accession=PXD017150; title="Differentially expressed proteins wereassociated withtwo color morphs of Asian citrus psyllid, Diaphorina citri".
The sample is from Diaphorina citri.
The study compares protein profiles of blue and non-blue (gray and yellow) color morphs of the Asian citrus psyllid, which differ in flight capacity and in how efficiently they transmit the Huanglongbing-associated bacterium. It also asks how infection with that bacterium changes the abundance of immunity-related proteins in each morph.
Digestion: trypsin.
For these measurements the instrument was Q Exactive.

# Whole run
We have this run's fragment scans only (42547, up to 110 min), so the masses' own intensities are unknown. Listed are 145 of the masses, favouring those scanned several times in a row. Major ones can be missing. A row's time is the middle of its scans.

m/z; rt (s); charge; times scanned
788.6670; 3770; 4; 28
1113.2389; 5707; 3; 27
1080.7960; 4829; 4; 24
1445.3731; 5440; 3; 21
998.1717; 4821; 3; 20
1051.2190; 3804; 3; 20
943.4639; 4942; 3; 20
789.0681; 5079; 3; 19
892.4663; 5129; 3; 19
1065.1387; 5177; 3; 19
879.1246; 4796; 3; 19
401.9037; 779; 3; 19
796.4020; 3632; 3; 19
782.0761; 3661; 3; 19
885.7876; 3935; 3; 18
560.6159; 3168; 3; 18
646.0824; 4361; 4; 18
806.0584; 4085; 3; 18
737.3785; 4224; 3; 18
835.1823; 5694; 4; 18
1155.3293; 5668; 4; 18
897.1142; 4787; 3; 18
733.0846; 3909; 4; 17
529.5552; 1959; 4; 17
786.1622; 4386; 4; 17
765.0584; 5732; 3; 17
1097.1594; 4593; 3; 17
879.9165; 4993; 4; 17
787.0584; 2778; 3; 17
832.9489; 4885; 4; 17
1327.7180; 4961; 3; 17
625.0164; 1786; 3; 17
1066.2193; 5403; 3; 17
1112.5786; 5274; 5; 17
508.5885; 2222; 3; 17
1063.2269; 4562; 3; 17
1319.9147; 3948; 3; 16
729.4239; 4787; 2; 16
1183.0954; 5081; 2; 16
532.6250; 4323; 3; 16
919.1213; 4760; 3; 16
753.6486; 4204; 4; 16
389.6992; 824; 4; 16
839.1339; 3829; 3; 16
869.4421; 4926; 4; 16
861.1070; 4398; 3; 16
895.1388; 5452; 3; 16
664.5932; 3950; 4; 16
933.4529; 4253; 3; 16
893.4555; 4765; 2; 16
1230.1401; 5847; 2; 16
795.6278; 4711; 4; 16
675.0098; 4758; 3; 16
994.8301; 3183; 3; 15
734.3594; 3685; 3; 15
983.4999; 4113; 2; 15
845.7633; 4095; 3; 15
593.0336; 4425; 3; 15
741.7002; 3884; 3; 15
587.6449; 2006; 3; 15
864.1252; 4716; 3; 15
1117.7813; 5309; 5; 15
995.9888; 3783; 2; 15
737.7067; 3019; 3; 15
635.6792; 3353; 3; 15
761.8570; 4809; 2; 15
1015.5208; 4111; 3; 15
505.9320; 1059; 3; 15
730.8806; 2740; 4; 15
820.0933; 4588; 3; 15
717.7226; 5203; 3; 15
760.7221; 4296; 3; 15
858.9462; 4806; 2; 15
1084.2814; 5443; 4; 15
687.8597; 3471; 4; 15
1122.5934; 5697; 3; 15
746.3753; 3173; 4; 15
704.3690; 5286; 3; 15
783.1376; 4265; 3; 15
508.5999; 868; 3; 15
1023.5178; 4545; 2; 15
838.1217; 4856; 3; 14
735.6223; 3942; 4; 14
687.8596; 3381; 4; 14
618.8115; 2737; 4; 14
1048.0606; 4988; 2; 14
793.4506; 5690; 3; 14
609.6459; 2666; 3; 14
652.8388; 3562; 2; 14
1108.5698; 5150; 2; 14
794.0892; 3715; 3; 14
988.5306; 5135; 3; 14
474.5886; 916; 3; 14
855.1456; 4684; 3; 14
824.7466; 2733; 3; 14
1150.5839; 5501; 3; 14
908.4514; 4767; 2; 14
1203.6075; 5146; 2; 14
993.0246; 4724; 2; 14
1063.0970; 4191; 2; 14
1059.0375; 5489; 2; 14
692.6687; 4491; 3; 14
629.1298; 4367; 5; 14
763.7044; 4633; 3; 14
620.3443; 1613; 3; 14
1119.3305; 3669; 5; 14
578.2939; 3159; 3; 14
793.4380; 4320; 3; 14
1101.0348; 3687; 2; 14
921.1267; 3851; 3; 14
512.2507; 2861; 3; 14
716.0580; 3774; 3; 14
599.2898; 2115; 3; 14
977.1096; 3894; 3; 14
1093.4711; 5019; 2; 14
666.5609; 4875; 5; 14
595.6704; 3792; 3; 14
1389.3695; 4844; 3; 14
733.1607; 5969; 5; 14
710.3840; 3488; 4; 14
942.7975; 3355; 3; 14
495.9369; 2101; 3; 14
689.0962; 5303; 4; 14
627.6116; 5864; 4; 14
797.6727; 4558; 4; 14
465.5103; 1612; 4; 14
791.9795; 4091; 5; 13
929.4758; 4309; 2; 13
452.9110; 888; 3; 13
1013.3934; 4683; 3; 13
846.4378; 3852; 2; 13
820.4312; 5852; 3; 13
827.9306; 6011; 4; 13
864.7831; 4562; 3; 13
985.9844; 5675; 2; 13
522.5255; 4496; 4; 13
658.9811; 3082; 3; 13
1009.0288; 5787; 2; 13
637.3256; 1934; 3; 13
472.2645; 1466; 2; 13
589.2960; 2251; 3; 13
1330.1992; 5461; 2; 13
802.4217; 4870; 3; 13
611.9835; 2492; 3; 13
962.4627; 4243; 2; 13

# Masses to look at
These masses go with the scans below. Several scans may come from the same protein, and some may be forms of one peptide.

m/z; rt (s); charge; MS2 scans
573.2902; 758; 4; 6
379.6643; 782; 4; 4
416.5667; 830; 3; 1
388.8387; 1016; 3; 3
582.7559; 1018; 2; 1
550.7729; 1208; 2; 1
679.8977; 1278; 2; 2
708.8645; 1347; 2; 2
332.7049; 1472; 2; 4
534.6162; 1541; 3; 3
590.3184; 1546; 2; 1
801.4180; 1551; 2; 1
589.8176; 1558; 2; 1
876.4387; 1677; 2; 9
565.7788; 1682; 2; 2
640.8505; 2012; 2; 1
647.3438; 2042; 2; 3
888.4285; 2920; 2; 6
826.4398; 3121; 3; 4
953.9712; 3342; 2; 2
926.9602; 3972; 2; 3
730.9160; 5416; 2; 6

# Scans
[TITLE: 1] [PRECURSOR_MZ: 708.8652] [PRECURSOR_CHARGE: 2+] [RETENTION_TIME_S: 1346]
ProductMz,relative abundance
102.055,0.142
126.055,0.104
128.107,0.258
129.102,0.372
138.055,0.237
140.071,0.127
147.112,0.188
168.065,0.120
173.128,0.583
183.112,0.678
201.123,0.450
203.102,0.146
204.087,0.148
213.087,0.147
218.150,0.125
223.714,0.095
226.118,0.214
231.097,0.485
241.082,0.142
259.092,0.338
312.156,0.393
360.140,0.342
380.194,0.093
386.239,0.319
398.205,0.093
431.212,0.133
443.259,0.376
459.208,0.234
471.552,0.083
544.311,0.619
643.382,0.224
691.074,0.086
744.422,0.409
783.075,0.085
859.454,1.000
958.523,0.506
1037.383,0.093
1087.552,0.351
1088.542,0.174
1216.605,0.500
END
Top candidate: VTEEVDTVTGPAAK
Conf.: firm
Alternative assignments: none
Protein: Ankyrin-3-like (LOC103505993, A0A3Q0IL42)
Matched peaks:
859.454  y9
183.112  b2-H2O
544.311  y6
173.128  a2
958.523  y10
1216.605  y12
231.097  int(TE)
201.123  b2
744.422  y8
312.156  b3-H2O
443.259  y5
129.102  y1-H2O
1087.552  y11
360.140  int(TEE)
259.092  int(EE)
386.239  y4
459.208  b4
643.382  y7
226.118  int(GPA)
147.112  y1
213.087  int(TE-H2O)
203.102  int(TE-CO)
102.055  immonium E
241.082  int(EE-H2O)
431.212  a4
218.150  y2

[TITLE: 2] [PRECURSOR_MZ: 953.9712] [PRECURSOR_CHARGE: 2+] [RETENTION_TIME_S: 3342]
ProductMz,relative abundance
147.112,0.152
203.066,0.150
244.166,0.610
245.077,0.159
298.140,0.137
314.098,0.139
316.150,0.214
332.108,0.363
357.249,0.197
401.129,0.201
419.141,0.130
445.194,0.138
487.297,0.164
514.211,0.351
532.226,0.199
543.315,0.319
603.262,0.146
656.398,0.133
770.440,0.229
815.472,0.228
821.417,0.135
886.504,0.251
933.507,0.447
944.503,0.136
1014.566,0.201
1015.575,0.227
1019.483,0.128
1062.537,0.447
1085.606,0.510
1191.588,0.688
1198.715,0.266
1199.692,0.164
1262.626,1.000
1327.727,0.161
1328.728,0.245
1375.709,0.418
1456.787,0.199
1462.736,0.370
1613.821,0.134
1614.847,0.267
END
Top candidate: ISDESLAEEYNLGELPK
Conf.: firm
Alternative assignments: none
Protein: Uncharacterized protein LOC103505958 (LOC103505958, A0A1S3CVH1)
Matched peaks:
1262.626  y11
1191.588  y10
244.166  y2
933.507  y8
1062.537  y9
1375.709  y12
1462.736  y13
332.108  int(SDE)
514.211  b5-H2O
543.315  y5
770.440  y7
316.150  b3
532.226  b5
357.249  y3
245.077  int(DE)
147.112  y1
203.066  int(SD)
314.098  int(SDE-H2O)
445.194  b4
298.140  b3-H2O
656.398  y6
419.141  int(SDES)
Probable second peptide in the scan: KYSAQEIAQATVQALQR, 2+, precursor 953.01. Ions: y4 487.297, y7 815.472, y8 886.504, y9 1014.566, y10 1085.606, y12 1327.727

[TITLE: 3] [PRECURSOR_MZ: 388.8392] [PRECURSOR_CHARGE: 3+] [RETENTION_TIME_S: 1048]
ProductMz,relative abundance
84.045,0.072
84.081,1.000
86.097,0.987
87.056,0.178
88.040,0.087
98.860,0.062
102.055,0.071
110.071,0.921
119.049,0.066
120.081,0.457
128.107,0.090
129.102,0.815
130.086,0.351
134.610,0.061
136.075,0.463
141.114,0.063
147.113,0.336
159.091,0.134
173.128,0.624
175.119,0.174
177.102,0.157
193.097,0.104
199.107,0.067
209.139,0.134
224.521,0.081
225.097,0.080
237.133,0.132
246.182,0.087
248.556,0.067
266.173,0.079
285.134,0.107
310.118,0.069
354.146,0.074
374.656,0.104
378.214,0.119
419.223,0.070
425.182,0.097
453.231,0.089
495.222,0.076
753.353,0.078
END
Top candidate: SIDTHDTC(mmts)VK
Conf.: good
Alternative assignments: none
Protein: Uncharacterized protein LOC103508946 isoform X1 (LOC103508946, A0A1S3D0K9)
Matched peaks:
84.081  immonium K-NH3
86.097  immonium L/I
110.071  immonium H
129.102  y1-H2O
173.128  a2
130.086  y1-NH3
147.113  y1
374.656  y6²⁺
425.182  y7²⁺
88.040  immonium D
246.182  y2

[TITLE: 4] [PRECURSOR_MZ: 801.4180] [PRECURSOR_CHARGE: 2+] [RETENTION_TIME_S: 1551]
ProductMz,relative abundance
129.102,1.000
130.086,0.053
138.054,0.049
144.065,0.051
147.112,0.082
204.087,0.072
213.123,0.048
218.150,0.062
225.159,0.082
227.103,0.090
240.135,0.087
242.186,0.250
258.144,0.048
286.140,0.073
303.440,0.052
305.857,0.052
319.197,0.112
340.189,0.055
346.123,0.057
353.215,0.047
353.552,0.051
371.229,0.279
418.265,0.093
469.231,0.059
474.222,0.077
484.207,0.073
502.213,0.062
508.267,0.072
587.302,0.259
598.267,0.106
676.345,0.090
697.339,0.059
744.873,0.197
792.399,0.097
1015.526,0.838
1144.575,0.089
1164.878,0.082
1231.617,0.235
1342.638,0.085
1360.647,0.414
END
Top candidate: LKESEPEIEEVTAK
Conf.: firm
Alternative assignments: none
Protein: Uncharacterized protein LOC103505958 (LOC103505958, A0A1S3CVH1)
Matched peaks:
129.102  y1-H2O
1015.526  y9
1360.647  y12
371.229  b3
587.302  b5
242.186  b2
744.873  y13²⁺
319.197  y3
598.267  int(PEIEE)
418.265  y4
676.345  y6
227.103  int(EP)
1144.575  y10
240.135  int(KE-H2O)
1342.638  y12-H2O
225.159  b2-NH3
147.112  y1
474.222  int(KESE)
508.267  y9²⁺
218.150  y2
697.339  int(PEIEEV)
469.231  int(EPEI)
346.123  int(ESE)
340.189  int(PEI)
130.086  y1-NH3
258.144  int(KE)
353.215  b3-H2O

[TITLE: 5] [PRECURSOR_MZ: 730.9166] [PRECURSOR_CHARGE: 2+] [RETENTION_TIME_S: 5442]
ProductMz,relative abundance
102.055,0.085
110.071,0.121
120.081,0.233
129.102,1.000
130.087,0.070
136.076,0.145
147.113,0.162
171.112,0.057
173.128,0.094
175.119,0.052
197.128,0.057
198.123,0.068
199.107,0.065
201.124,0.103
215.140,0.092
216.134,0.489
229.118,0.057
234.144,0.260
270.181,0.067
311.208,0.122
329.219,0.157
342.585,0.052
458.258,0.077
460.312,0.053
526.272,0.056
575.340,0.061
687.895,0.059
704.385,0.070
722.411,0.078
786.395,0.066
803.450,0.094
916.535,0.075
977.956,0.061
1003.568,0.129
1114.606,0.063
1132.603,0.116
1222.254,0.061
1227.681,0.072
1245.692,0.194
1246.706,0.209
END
Top candidate: ITE(me)NVVLTETLSK
Conf.: speculative
Alternative assignments: ITENVVLTE(me)TLSK (speculative)
Protein: Ankyrin-3-like (LOC103505993, A0A3Q0IL42), if the peptide is right
Matched peaks (first sequence):
129.102  y1-H2O
216.134  y2-H2O
234.144  y2
1246.706  y11
147.113  y1
329.219  y3-H2O
215.140  b2
102.055  immonium E
722.411  p-NH3²⁺
1227.681  b11
130.087  y1-NH3
1114.606  b10
197.128  b2-H2O

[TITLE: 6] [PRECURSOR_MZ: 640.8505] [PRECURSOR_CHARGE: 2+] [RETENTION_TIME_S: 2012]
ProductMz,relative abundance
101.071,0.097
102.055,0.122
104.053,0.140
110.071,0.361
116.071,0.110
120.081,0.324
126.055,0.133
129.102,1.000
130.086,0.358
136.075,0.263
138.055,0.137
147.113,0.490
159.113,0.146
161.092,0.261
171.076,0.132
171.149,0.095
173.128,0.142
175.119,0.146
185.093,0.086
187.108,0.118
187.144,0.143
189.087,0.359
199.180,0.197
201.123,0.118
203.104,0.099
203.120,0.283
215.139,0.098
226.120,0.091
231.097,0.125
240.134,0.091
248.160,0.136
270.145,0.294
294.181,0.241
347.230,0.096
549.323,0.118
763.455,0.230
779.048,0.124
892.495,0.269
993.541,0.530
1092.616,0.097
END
Top candidate: TSVTETITTVTK
Conf.: firm
Alternative assignments: none
Protein: Ankyrin-3-like (LOC103505993, A0A3Q0IL42)
Matched peaks:
129.102  y1-H2O
993.541  y9
147.113  y1
189.087  b2
130.086  y1-NH3
270.145  b3-H2O
892.495  y8
161.092  a2
763.455  y7
159.113  int(SV-CO)
187.144  int(TI-CO)
173.128  int(VT-CO)
248.160  y2
171.076  b2-H2O
231.097  int(TE)
102.055  immonium E
187.108  int(SV)
201.123  int(VT)
549.323  y5
203.104  int(TT)
215.139  int(TI)
1092.616  y10
347.230  y3
185.093  int(TT-H2O)

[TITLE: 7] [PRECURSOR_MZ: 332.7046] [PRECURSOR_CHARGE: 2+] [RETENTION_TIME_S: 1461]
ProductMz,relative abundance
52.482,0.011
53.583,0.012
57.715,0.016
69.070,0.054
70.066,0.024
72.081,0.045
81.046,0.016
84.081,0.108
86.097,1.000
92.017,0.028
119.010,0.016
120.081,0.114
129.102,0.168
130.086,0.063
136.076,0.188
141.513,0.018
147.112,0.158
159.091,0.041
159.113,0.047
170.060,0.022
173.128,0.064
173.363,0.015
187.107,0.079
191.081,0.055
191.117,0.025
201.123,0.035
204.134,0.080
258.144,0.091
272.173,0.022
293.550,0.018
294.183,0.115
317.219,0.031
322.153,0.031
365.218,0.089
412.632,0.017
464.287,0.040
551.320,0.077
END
Top candidate: no peptide assigned

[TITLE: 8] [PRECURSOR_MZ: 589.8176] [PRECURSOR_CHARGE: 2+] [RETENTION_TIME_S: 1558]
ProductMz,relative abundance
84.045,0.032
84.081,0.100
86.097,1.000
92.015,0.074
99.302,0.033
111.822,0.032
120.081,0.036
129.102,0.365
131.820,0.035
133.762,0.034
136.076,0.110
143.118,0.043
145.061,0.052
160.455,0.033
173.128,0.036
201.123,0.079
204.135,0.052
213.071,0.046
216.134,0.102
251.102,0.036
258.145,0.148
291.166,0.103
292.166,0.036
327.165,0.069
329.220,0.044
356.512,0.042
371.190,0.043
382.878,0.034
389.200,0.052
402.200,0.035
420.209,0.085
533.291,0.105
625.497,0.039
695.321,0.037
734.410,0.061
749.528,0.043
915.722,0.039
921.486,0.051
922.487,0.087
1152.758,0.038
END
Top candidate: SGLSTTVIESKG
Conf.: firm
Alternative assignments: none
Protein: Adenylyl cyclase-associated protein 1 (LOC103523834, A0A3Q0JKR4)
Matched peaks:
86.097  immonium L/I
258.145  b3
533.291  y5
291.166  y3
216.134  int(SK)
84.081  immonium K-NH3
420.209  y4
201.123  int(LS)
327.165  b4-H2O
204.135  y2
145.061  b2
389.200  int(STTV)
921.486  y9
173.128  int(LS-CO)
402.200  y4-H2O
84.045  immonium E-H2O

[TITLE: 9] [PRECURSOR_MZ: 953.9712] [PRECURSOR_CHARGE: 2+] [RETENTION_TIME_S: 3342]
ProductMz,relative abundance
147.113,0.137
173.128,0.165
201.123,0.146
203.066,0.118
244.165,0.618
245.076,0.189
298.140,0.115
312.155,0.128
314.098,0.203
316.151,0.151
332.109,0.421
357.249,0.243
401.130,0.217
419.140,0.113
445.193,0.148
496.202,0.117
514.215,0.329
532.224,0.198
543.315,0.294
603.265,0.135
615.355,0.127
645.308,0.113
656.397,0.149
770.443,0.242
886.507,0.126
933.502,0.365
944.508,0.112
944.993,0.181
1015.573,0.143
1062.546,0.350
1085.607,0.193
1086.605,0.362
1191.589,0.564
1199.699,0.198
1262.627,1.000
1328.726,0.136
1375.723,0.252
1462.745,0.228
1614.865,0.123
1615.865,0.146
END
Same precursor as scan 2 and at about the same time. Shared peaks include scan 2's y5, y6, y7, y8, y9, y10, y11 and y13.
Top candidate: ISDESLAEEYNLGELPK
Conf.: firm
Alternative assignments: none
Protein: Uncharacterized protein LOC103505958 (LOC103505958, A0A1S3CVH1)
Matched peaks:
1262.627  y11
244.165  y2
1191.589  y10
332.109  int(SDE)
933.502  y8
1062.546  y9
514.215  b5-H2O
543.315  y5
357.249  y3
770.443  y7
1462.745  y13
314.098  int(SDE-H2O)
532.224  b5
245.076  int(DE)
173.128  a2
316.151  b3
656.397  y6
445.193  b4
201.123  b2
147.113  y1
203.066  int(SD)
298.140  b3-H2O
419.140  int(SDES)
645.308  b6

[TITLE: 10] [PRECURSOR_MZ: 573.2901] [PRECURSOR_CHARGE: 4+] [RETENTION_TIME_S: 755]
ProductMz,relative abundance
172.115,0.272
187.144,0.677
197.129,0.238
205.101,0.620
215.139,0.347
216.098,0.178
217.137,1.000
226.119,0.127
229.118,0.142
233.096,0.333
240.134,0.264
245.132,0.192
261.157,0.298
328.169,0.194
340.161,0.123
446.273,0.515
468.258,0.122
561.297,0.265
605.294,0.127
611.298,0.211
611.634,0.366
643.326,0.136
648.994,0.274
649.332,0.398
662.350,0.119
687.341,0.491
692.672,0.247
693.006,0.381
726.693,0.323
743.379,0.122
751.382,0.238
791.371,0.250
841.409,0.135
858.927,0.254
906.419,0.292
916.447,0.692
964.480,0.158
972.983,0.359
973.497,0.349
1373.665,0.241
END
Top candidate: unknown

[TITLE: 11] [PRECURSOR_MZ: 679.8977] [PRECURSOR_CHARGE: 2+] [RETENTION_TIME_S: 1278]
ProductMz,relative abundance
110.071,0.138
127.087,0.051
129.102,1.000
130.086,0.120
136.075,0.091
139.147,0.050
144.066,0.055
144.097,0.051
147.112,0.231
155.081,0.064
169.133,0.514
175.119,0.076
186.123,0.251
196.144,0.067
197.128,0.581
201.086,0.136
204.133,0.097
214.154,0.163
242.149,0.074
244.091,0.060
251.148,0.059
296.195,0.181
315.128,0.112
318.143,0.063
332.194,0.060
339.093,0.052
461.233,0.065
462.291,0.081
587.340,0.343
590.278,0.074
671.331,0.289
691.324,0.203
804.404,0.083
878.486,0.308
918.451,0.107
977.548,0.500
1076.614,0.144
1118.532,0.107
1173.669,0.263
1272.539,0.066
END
Top candidate: GKPVVSETVTTIK
Conf.: firm
Alternative assignments: none
Protein: Ankyrin-3-like (LOC103505993, A0A3Q0IL42)
Matched peaks:
129.102  y1-H2O
977.548  y9
587.340  y11²⁺
878.486  y8
1173.669  y11
186.123  b2
147.112  y1
296.195  int(PVV)
1076.614  y10
130.086  y1-NH3
462.291  y4
Probable second peptide in the scan: QLAENITEEQGK, 2+, precursor 680.34. Ions: y2 204.133, b2 242.149, y3 332.194, y4 461.233, y5 590.278, y6 691.324, y7 804.404, y8 918.451, y10 1118.532

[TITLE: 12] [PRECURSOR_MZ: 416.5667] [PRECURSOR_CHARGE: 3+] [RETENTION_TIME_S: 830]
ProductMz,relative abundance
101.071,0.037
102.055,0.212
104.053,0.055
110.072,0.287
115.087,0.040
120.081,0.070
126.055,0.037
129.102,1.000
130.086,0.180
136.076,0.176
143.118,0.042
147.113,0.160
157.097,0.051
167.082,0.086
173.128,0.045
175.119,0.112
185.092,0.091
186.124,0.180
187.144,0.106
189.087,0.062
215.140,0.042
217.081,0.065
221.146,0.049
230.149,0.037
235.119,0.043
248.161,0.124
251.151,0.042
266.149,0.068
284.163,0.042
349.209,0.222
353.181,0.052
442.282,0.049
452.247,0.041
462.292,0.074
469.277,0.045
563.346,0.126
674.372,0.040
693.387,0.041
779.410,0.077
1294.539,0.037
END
Top candidate: GKPSVSETITTK
Conf.: firm
Alternative assignments: none
Protein: Ankyrin-3-like (LOC103505993, A0A3Q0IL42)
Matched peaks:
129.102  y1-H2O
349.209  y3
102.055  immonium E
130.086  y1-NH3
186.124  b2
147.113  y1
563.346  y5
248.161  y2
779.410  y7
462.292  y4
266.149  b3-NH3
353.181  b4-NH3
469.277  b5
284.163  int(PSV)
452.247  b5-NH3
674.372  y6-H2O
230.149  y2-H2O

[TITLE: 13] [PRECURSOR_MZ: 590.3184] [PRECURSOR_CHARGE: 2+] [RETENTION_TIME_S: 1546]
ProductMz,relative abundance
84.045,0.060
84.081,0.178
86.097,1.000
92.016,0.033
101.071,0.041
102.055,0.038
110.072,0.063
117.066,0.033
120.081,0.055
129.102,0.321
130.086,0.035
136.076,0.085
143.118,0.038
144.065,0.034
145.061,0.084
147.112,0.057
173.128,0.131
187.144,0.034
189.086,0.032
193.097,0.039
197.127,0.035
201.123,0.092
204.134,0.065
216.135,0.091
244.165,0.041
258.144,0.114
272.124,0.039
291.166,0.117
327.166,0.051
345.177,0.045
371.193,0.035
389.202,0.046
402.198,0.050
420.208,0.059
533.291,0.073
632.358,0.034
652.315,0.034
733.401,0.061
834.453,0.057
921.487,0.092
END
Top candidate: SGLSTTVIESKG with an M+1 precursor
Conf.: firm
Alternative assignments: none
Protein: Adenylyl cyclase-associated protein 1 (LOC103523834, A0A3Q0JKR4)
Matched peaks:
86.097  immonium L/I
84.081  immonium K-NH3
173.128  int(LS-CO)
291.166  y3
258.144  b3
921.487  y9
201.123  int(LS)
216.135  int(SK)
145.061  b2
533.291  y5
204.134  y2
733.401  y7
84.045  immonium E-H2O
420.208  y4
834.453  y8
327.166  b4-H2O
402.198  y4-H2O
389.202  int(STTV)
345.177  b4
102.055  immonium E
632.358  y6
117.066  a2
189.086  int(ST)

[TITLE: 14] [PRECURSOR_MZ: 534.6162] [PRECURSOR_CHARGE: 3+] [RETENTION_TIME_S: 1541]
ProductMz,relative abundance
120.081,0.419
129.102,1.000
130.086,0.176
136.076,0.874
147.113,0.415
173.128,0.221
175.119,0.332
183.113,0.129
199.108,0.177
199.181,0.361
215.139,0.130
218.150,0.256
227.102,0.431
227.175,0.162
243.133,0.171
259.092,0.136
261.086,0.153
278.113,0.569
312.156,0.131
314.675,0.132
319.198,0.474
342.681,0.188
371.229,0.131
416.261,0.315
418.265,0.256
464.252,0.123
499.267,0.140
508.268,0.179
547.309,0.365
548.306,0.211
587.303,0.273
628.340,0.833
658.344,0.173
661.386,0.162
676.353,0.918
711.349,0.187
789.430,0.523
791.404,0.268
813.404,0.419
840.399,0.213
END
Same neutral mass as scan 4, at another charge and at about the same time. Shared peaks include that scan's b3, b5, y1, y2, y3, y4, y6 and y9²⁺.
Top candidate: LKESEPEIEEVTAK
Conf.: firm
Alternative assignments: none
Protein: Uncharacterized protein LOC103505958 (LOC103505958, A0A1S3CVH1)
Matched peaks:
129.102  y1-H2O
676.353  y6
789.430  y7
319.198  y3
813.404  b7
147.113  y1
547.309  y5
587.303  b5
218.150  y2
418.265  y4
342.681  b6²⁺
508.268  y9²⁺
130.086  y1-NH3
658.344  y6-H2O
499.267  y9-H2O²⁺
371.229  b3

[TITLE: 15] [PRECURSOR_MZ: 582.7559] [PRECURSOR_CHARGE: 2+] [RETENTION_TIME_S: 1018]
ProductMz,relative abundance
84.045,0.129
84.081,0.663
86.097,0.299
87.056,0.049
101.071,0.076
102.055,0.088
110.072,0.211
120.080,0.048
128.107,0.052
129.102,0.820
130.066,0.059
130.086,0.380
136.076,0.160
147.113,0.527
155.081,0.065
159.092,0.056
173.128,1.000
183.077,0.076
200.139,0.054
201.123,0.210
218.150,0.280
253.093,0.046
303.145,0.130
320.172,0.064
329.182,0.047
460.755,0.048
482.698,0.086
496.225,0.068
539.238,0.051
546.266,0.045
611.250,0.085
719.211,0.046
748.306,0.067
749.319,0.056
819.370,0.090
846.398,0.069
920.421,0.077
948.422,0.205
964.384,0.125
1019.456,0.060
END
Top candidate: SIDTHDTC(mmts)VK
Conf.: firm
Alternative assignments: none
Protein: Uncharacterized protein LOC103508946 isoform X1 (LOC103508946, A0A1S3D0K9)
Matched peaks:
173.128  a2
129.102  y1-H2O
84.081  immonium K-NH3
147.113  y1
130.086  y1-NH3
86.097  immonium L/I
110.072  immonium H
201.123  b2
964.384  y8
482.698  y8²⁺
611.250  y5
496.225  y4
748.306  y6
539.238  y9²⁺
253.093  int(HD)

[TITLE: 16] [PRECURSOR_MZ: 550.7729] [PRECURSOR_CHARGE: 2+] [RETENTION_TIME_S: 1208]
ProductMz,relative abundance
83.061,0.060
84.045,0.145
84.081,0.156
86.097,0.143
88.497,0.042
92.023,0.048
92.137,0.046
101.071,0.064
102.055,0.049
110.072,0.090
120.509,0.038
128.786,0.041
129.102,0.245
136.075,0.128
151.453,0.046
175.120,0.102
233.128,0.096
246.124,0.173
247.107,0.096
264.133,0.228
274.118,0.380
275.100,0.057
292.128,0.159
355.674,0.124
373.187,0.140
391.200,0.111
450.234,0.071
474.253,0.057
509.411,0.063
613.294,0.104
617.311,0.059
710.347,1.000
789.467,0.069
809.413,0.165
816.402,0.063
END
Top candidate: QYVPYSSTR
Conf.: firm
Alternative assignments: none
Protein: NADH dehydrogenase [ubiquinone] 1 alpha subcomplex subunit 12 (LOC103524313, A0A1S3DTE6)
Matched peaks:
710.347  y6
274.118  b2-H2O
264.133  a2
809.413  y7
292.128  b2
84.045  immonium Q-NH3
373.187  b3-H2O
136.075  immonium Y
355.674  y6²⁺
391.200  b3
613.294  y5
175.120  y1
450.234  y4
101.071  a1
275.100  b2-NH3

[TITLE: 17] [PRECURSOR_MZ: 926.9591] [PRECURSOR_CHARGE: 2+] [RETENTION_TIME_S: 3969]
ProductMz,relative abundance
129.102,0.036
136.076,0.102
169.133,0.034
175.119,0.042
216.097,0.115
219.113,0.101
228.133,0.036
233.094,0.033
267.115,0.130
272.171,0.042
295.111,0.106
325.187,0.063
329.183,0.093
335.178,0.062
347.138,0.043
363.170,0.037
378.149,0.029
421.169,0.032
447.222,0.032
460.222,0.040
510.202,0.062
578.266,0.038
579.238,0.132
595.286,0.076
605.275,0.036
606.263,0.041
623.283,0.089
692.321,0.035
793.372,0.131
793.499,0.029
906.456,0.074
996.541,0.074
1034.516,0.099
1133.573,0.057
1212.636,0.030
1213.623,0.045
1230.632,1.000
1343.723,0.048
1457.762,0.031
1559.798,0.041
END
Top candidate: YMTNLPVQLTIGTC(mmts)PR
Conf.: firm
Alternative assignments: none
Protein: Apolipoprotein D-like (LOC103513091, A0A1S3D7L4)
Matched peaks:
1230.632  y11
579.238  y5
793.372  y7
267.115  a2
216.097  int(TN)
295.111  b2
136.076  immonium Y
1034.516  y9
329.183  int(TNL)
623.283  b5
906.456  y8
325.187  int(NLP)
510.202  b4
1133.573  y10
1343.723  y12
347.138  int(MTN)
175.119  y1
272.171  y2
606.263  b5-NH3
460.222  int(MTNL)
228.133  int(NL)
605.275  b5-H2O
692.321  y6
233.094  int(MT)
421.169  y3
1457.762  y13
378.149  b3-H2O

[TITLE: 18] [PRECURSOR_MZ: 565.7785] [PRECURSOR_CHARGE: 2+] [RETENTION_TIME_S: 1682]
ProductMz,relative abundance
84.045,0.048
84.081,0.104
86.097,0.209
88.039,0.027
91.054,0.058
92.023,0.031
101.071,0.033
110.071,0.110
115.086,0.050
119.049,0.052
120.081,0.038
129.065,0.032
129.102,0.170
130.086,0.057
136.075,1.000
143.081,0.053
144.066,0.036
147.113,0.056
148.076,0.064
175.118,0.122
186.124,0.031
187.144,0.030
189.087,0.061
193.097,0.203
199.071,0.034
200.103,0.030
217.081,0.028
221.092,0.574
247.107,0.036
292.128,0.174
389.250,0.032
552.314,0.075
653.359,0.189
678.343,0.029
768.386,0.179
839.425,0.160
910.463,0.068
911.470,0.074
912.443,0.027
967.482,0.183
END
Top candidate: YGAADTYTLR
Conf.: firm
Alternative assignments: none
Protein: Obscurin-like (LOC113466744, A0A3Q0IU70)
Matched peaks:
136.075  immonium Y
221.092  b2
86.097  immonium L/I
193.097  a2
653.359  y5
967.482  y9
768.386  y6
292.128  b3
839.425  y7
175.118  y1
552.314  y4
911.470  y8 isotope
910.463  y8
189.087  int(DT-CO)
143.081  int(AA)
115.086  int(AA-CO)
199.071  int(DT-H2O)
101.071  int(GA-CO)
389.250  y3
129.065  int(GA)
200.103  int(GAA)
217.081  int(DT)
88.039  immonium D

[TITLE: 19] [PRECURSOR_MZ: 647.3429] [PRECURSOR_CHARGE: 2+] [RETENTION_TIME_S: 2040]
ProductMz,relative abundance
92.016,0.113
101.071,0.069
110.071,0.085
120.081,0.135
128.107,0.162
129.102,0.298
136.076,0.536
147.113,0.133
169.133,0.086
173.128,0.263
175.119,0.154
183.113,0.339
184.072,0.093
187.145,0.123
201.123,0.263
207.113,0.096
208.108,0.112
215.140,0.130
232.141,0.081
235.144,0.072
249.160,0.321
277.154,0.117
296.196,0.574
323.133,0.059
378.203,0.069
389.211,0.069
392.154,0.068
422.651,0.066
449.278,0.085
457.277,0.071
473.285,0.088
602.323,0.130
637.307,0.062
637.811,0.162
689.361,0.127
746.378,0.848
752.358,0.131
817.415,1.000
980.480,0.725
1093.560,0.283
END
Top candidate: VTLYAGSEQLGR
Conf.: firm
Alternative assignments: none
Protein: Uncharacterized protein LOC103508946 isoform X1 (LOC103508946, A0A1S3D0K9)
Matched peaks:
817.415  y8
746.378  y7
980.480  y9
296.196  b3-H2O
136.076  immonium Y
183.113  b2-H2O
249.160  int(LY-CO)
1093.560  y10
173.128  a2
201.123  b2
175.119  y1
602.323  y5
215.140  int(TL)
689.361  y6
187.145  int(TL-CO)
277.154  int(LY)
473.285  y4
232.141  y2
101.071  immonium Q
378.203  int(TLY)

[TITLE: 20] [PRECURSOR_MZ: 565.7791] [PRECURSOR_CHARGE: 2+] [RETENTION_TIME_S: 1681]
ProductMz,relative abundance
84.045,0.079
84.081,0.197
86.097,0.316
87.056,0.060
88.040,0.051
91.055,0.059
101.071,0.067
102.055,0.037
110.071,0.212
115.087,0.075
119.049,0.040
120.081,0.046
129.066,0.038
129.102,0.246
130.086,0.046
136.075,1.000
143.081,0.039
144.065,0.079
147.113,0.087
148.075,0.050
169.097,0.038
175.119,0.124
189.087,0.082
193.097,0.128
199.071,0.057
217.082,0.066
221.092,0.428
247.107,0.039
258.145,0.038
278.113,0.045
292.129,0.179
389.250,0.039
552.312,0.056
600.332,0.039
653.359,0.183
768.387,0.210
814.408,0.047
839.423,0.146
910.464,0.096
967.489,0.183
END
Same precursor as scan 18 and at about the same time. The peaks in common include scan 18's y1, y3, y4, y5, y6, y7, y8 and y9.
Top candidate: YGAADTYTLR
Conf.: firm
Alternative assignments: none
Protein: Obscurin-like (LOC113466744, A0A3Q0IU70)
Matched peaks:
136.075  immonium Y
221.092  b2
86.097  immonium L/I
768.387  y6
653.359  y5
967.489  y9
292.129  b3
839.423  y7
193.097  a2
175.119  y1
910.464  y8
189.087  int(DT-CO)
115.087  int(AA-CO)
101.071  int(GA-CO)
217.082  int(DT)
199.071  int(DT-H2O)
552.312  y4
88.040  immonium D
389.250  y3
143.081  int(AA)
129.066  int(GA)

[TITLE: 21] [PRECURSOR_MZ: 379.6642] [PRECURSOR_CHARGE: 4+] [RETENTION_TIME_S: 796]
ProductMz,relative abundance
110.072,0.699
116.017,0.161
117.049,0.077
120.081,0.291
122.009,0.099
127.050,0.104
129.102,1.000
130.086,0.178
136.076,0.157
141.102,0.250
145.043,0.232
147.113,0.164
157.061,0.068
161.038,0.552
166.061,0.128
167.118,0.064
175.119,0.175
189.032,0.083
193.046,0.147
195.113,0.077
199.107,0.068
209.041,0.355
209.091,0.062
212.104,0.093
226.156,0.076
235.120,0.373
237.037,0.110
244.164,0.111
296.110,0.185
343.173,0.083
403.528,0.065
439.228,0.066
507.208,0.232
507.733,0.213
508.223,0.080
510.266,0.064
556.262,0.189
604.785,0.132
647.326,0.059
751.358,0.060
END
Top candidate: SC(mmts)APPHQNKPNC(mmts)K
Conf.: firm
Alternative assignments: none
Protein: Uncharacterized protein LOC103505958 (LOC103505958, A0A1S3CVH1)
Matched peaks:
129.102  y1-H2O
110.072  immonium H
209.041  a2
507.208  y4
507.733  y8²⁺
556.262  y9²⁺
296.110  y2
130.086  y1-NH3
147.113  y1
604.785  y10²⁺
237.037  b2
403.528  y10³⁺

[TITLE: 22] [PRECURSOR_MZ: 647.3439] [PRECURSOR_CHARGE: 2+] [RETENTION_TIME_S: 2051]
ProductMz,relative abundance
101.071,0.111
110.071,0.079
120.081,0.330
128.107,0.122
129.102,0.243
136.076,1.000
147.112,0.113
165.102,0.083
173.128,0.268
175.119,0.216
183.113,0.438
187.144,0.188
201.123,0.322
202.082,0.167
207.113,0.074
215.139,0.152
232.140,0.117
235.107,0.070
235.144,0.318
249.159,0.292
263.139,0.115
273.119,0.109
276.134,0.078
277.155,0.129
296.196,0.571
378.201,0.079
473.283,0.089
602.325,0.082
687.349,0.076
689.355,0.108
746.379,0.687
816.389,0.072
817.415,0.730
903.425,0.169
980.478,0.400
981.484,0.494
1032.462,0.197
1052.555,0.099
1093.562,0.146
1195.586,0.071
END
Same precursor as scan 19 and at about the same time. The peaks in common include that scan's y2, y4, y5, y6, y7, y8, y9 and y10.
Top candidate: VTLYAGSEQLGR
Conf.: firm
Alternative assignments: none
Protein: Uncharacterized protein LOC103508946 isoform X1 (LOC103508946, A0A1S3D0K9)
Matched peaks:
136.076  immonium Y
817.415  y8
746.379  y7
296.196  b3-H2O
981.484  y9 isotope
183.113  b2-H2O
980.478  y9
201.123  b2
249.159  int(LY-CO)
173.128  a2
175.119  y1
187.144  int(TL-CO)
215.139  int(TL)
1093.562  y10
277.155  int(LY)
232.140  y2
101.071  immonium Q
689.355  y6
473.283  y4
602.325  y5
378.201  int(TLY)
207.113  int(YA-CO)
235.107  int(YA)

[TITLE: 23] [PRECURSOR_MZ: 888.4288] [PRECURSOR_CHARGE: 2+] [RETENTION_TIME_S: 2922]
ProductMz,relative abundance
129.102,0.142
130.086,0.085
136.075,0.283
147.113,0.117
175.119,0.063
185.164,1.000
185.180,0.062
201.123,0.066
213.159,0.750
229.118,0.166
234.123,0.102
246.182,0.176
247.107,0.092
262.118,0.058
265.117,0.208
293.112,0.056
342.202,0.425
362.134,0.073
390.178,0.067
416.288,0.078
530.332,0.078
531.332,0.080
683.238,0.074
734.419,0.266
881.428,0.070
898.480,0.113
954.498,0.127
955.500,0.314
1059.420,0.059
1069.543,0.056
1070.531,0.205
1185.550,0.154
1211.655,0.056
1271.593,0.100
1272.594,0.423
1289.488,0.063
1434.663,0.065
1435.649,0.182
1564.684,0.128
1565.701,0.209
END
Top candidate: none found

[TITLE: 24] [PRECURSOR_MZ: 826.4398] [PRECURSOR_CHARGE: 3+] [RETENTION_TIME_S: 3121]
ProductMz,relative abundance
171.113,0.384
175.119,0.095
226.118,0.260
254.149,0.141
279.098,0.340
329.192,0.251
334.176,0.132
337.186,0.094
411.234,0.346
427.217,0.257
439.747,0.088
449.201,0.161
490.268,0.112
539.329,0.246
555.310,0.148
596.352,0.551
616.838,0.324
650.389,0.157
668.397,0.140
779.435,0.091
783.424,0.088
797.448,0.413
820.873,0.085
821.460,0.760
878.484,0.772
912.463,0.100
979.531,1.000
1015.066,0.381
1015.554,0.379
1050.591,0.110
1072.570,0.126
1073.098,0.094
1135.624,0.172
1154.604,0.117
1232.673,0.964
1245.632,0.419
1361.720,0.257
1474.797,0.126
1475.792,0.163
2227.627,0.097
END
Top candidate: unassigned

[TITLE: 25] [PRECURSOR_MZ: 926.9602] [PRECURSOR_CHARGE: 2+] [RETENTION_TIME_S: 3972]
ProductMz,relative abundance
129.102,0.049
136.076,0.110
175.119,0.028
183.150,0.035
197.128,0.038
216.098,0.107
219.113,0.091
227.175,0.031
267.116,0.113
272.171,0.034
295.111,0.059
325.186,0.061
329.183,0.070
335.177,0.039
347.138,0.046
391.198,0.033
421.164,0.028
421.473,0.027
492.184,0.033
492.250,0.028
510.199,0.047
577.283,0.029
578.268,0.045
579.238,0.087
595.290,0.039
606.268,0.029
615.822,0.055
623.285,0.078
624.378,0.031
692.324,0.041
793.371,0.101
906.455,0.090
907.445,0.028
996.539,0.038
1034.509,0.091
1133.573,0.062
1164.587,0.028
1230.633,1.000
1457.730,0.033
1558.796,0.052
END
The same precursor as scan 17 and at about the same time. The peaks in common include that scan's y3, y5, y6, y7, y8, y9, y10 and y11.
Top candidate: YMTNLPVQLTIGTC(mmts)PR
Conf.: firm
Alternative assignments: none
Protein: Apolipoprotein D-like (LOC103513091, A0A1S3D7L4)
Matched peaks:
1230.633  y11
267.116  a2
136.076  immonium Y
216.098  int(TN)
793.371  y7
1034.509  y9
906.455  y8
579.238  y5
623.285  b5
329.183  int(TNL)
1133.573  y10
325.186  int(NLP)
295.111  b2
615.822  y11²⁺
1558.796  y14
510.199  b4
347.138  int(MTN)
692.324  y6
595.290  a5
197.128  int(PV)
272.171  y2
492.184  b4-H2O
606.268  b5-NH3
175.119  y1
421.164  y3

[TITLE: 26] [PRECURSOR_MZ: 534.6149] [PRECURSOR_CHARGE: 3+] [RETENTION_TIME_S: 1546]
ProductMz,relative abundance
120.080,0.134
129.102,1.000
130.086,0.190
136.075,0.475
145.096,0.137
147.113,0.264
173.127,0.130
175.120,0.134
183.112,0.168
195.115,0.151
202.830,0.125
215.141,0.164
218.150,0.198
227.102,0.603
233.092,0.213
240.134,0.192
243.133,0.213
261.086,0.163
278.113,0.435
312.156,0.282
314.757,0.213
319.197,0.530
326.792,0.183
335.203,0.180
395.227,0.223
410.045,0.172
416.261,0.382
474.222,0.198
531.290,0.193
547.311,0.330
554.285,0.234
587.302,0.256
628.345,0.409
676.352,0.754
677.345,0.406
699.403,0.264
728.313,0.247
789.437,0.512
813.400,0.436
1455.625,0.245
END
Same neutral mass as scan 4, in a different charge state and at about the same time. Recurring here: scan 4's b5, y1, y2, y3 and y6.
Top candidate: LKESEPEIEEVTAK
Conf.: firm
Alternative assignments: none
Protein: Uncharacterized protein LOC103505958 (LOC103505958, A0A1S3CVH1)
Matched peaks:
129.102  y1-H2O
676.352  y6
319.197  y3
789.437  y7
813.400  b7
547.311  y5
147.113  y1
587.302  b5
395.227  y7²⁺
218.150  y2
474.222  int(KESE)
130.086  y1-NH3

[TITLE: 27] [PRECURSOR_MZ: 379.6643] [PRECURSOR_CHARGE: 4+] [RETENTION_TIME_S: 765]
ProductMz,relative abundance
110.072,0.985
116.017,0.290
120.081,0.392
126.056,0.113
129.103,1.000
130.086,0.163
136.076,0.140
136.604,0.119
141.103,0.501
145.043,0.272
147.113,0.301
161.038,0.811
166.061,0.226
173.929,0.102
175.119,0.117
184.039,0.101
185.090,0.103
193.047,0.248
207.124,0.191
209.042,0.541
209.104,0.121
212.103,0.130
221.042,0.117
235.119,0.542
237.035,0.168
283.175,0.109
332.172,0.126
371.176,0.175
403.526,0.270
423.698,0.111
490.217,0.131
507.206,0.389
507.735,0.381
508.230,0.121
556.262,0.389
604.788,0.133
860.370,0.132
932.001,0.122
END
The same precursor as scan 21. The peaks in common include scan 21's b2, y1, y4, y8²⁺, y9²⁺, y10²⁺ and y10³⁺.
Top candidate: SC(mmts)APPHQNKPNC(mmts)K
Conf.: firm
Alternative assignments: none
Protein: Uncharacterized protein LOC103505958 (LOC103505958, A0A1S3CVH1)
Matched peaks:
129.103  y1-H2O
110.072  immonium H
209.042  a2
556.262  y9²⁺
507.206  y4
507.735  y8²⁺
147.113  y1
403.526  y10³⁺
371.176  y9³⁺
237.035  b2
130.086  y1-NH3
604.788  y10²⁺
860.370  y7-NH3
332.172  int(PPH)

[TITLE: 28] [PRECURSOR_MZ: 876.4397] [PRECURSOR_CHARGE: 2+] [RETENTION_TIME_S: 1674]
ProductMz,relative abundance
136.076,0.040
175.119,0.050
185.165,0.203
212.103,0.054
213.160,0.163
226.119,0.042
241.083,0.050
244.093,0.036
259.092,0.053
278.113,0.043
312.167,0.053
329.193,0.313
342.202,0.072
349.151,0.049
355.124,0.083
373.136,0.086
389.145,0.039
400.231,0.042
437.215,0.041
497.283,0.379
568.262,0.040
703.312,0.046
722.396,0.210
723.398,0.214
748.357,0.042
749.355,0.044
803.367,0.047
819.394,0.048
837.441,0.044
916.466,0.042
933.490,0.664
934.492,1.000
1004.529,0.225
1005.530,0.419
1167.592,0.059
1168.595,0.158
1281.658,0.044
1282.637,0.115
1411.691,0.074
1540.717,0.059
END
Top candidate: no reliable match

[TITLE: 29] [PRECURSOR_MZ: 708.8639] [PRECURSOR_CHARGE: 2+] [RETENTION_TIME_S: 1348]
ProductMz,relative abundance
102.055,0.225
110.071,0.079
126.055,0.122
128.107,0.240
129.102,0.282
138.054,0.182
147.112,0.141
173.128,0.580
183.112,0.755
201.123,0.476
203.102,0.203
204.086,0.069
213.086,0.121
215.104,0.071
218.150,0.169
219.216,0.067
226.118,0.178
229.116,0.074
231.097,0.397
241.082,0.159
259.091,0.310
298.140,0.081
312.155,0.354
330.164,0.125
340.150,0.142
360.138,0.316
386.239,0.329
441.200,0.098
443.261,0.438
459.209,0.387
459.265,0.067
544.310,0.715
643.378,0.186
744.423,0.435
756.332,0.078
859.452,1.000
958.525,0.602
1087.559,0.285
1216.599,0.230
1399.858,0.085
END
Same precursor as scan 1 and at about the same time. The peaks in common include that scan's y5, y6, y7, y8, y9, y10, y11 and y12.
Top candidate: VTEEVDTVTGPAAK
Conf.: firm
Alternative assignments: none
Protein: Ankyrin-3-like (LOC103505993, A0A3Q0IL42)
Matched peaks:
859.452  y9
183.112  b2-H2O
544.310  y6
958.525  y10
173.128  a2
201.123  b2
443.261  y5
744.423  y8
231.097  int(TE)
459.209  b4
312.155  b3-H2O
386.239  y4
360.138  int(TEE)
259.091  int(EE)
1087.559  y11
129.102  y1-H2O
1216.599  y12
102.055  immonium E
203.102  int(TE-CO)
643.378  y7
226.118  int(GPA)
218.150  y2
241.082  int(EE-H2O)
147.112  y1
330.164  b3
213.086  int(TE-H2O)
441.200  b4-H2O
756.332  b7-H2O
229.116  int(EV)
215.104  int(VD)

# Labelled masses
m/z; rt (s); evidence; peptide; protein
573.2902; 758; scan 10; no label; -
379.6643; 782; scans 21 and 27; SC(mmts)APPHQNKPNC(mmts)K; Uncharacterized protein LOC103505958 (A0A1S3CVH1)
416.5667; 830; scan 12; GKPSVSETITTK; Ankyrin-3-like (A0A3Q0IL42)
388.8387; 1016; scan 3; SIDTHDTC(mmts)VK; Uncharacterized protein LOC103508946 isoform X1 (A0A1S3D0K9)
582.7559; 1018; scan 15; SIDTHDTC(mmts)VK; Uncharacterized protein LOC103508946 isoform X1 (A0A1S3D0K9)
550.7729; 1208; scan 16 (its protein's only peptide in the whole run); QYVPYSSTR; NADH dehydrogenase [ubiquinone] 1 alpha subcomplex subunit 12 (A0A1S3DTE6) (rests on one peptide)
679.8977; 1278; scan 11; GKPVVSETVTTIK; Ankyrin-3-like (A0A3Q0IL42)
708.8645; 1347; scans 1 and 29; VTEEVDTVTGPAAK; Ankyrin-3-like (A0A3Q0IL42)
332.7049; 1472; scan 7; no label; -
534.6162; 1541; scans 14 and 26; LKESEPEIEEVTAK; Uncharacterized protein LOC103505958 (A0A1S3CVH1)
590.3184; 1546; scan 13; SGLSTTVIESKG with an M+1 precursor; Adenylyl cyclase-associated protein 1 (A0A3Q0JKR4)
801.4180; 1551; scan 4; LKESEPEIEEVTAK; Uncharacterized protein LOC103505958 (A0A1S3CVH1)
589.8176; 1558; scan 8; SGLSTTVIESKG; Adenylyl cyclase-associated protein 1 (A0A3Q0JKR4)
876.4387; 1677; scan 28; no label; -
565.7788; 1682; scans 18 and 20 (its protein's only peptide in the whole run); YGAADTYTLR; Obscurin-like (A0A3Q0IU70) (rests on one peptide)
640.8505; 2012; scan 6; TSVTETITTVTK; Ankyrin-3-like (A0A3Q0IL42)
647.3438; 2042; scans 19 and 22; VTLYAGSEQLGR; Uncharacterized protein LOC103508946 isoform X1 (A0A1S3D0K9)
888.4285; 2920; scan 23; no label; -
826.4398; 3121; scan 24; no label; -
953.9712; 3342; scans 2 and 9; ISDESLAEEYNLGELPK; Uncharacterized protein LOC103505958 (A0A1S3CVH1)
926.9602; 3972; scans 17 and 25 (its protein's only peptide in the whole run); YMTNLPVQLTIGTC(mmts)PR; Apolipoprotein D-like (A0A1S3D7L4) (rests on one peptide)
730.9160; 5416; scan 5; ITE(me)NVVLTETLSK (only a guess); Ankyrin-3-like (A0A3Q0IL42), if the peptide is right

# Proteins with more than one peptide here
- Scans 1, 6, 11, 12 and 29: 4 peptides of Ankyrin-3-like (LOC103505993, A0A3Q0IL42). These scans cover residues 1794-1807, 1815-1826, 1874-1886 and 1983-1994 of its 2708 residues. Scan 5 may belong here too.
- Scans 2, 4, 9, 14, 21, 26 and 27: 3 peptides of Uncharacterized protein LOC103505958 (LOC103505958, A0A1S3CVH1). These scans cover residues 42-55, 185-197 and 223-239 of its 265 residues.
- Scans 3, 15, 19 and 22: 2 peptides of Uncharacterized protein LOC103508946 isoform X1 (LOC103508946, A0A1S3D0K9). These scans cover residues 34-45 and 66-75 of its 140 residues.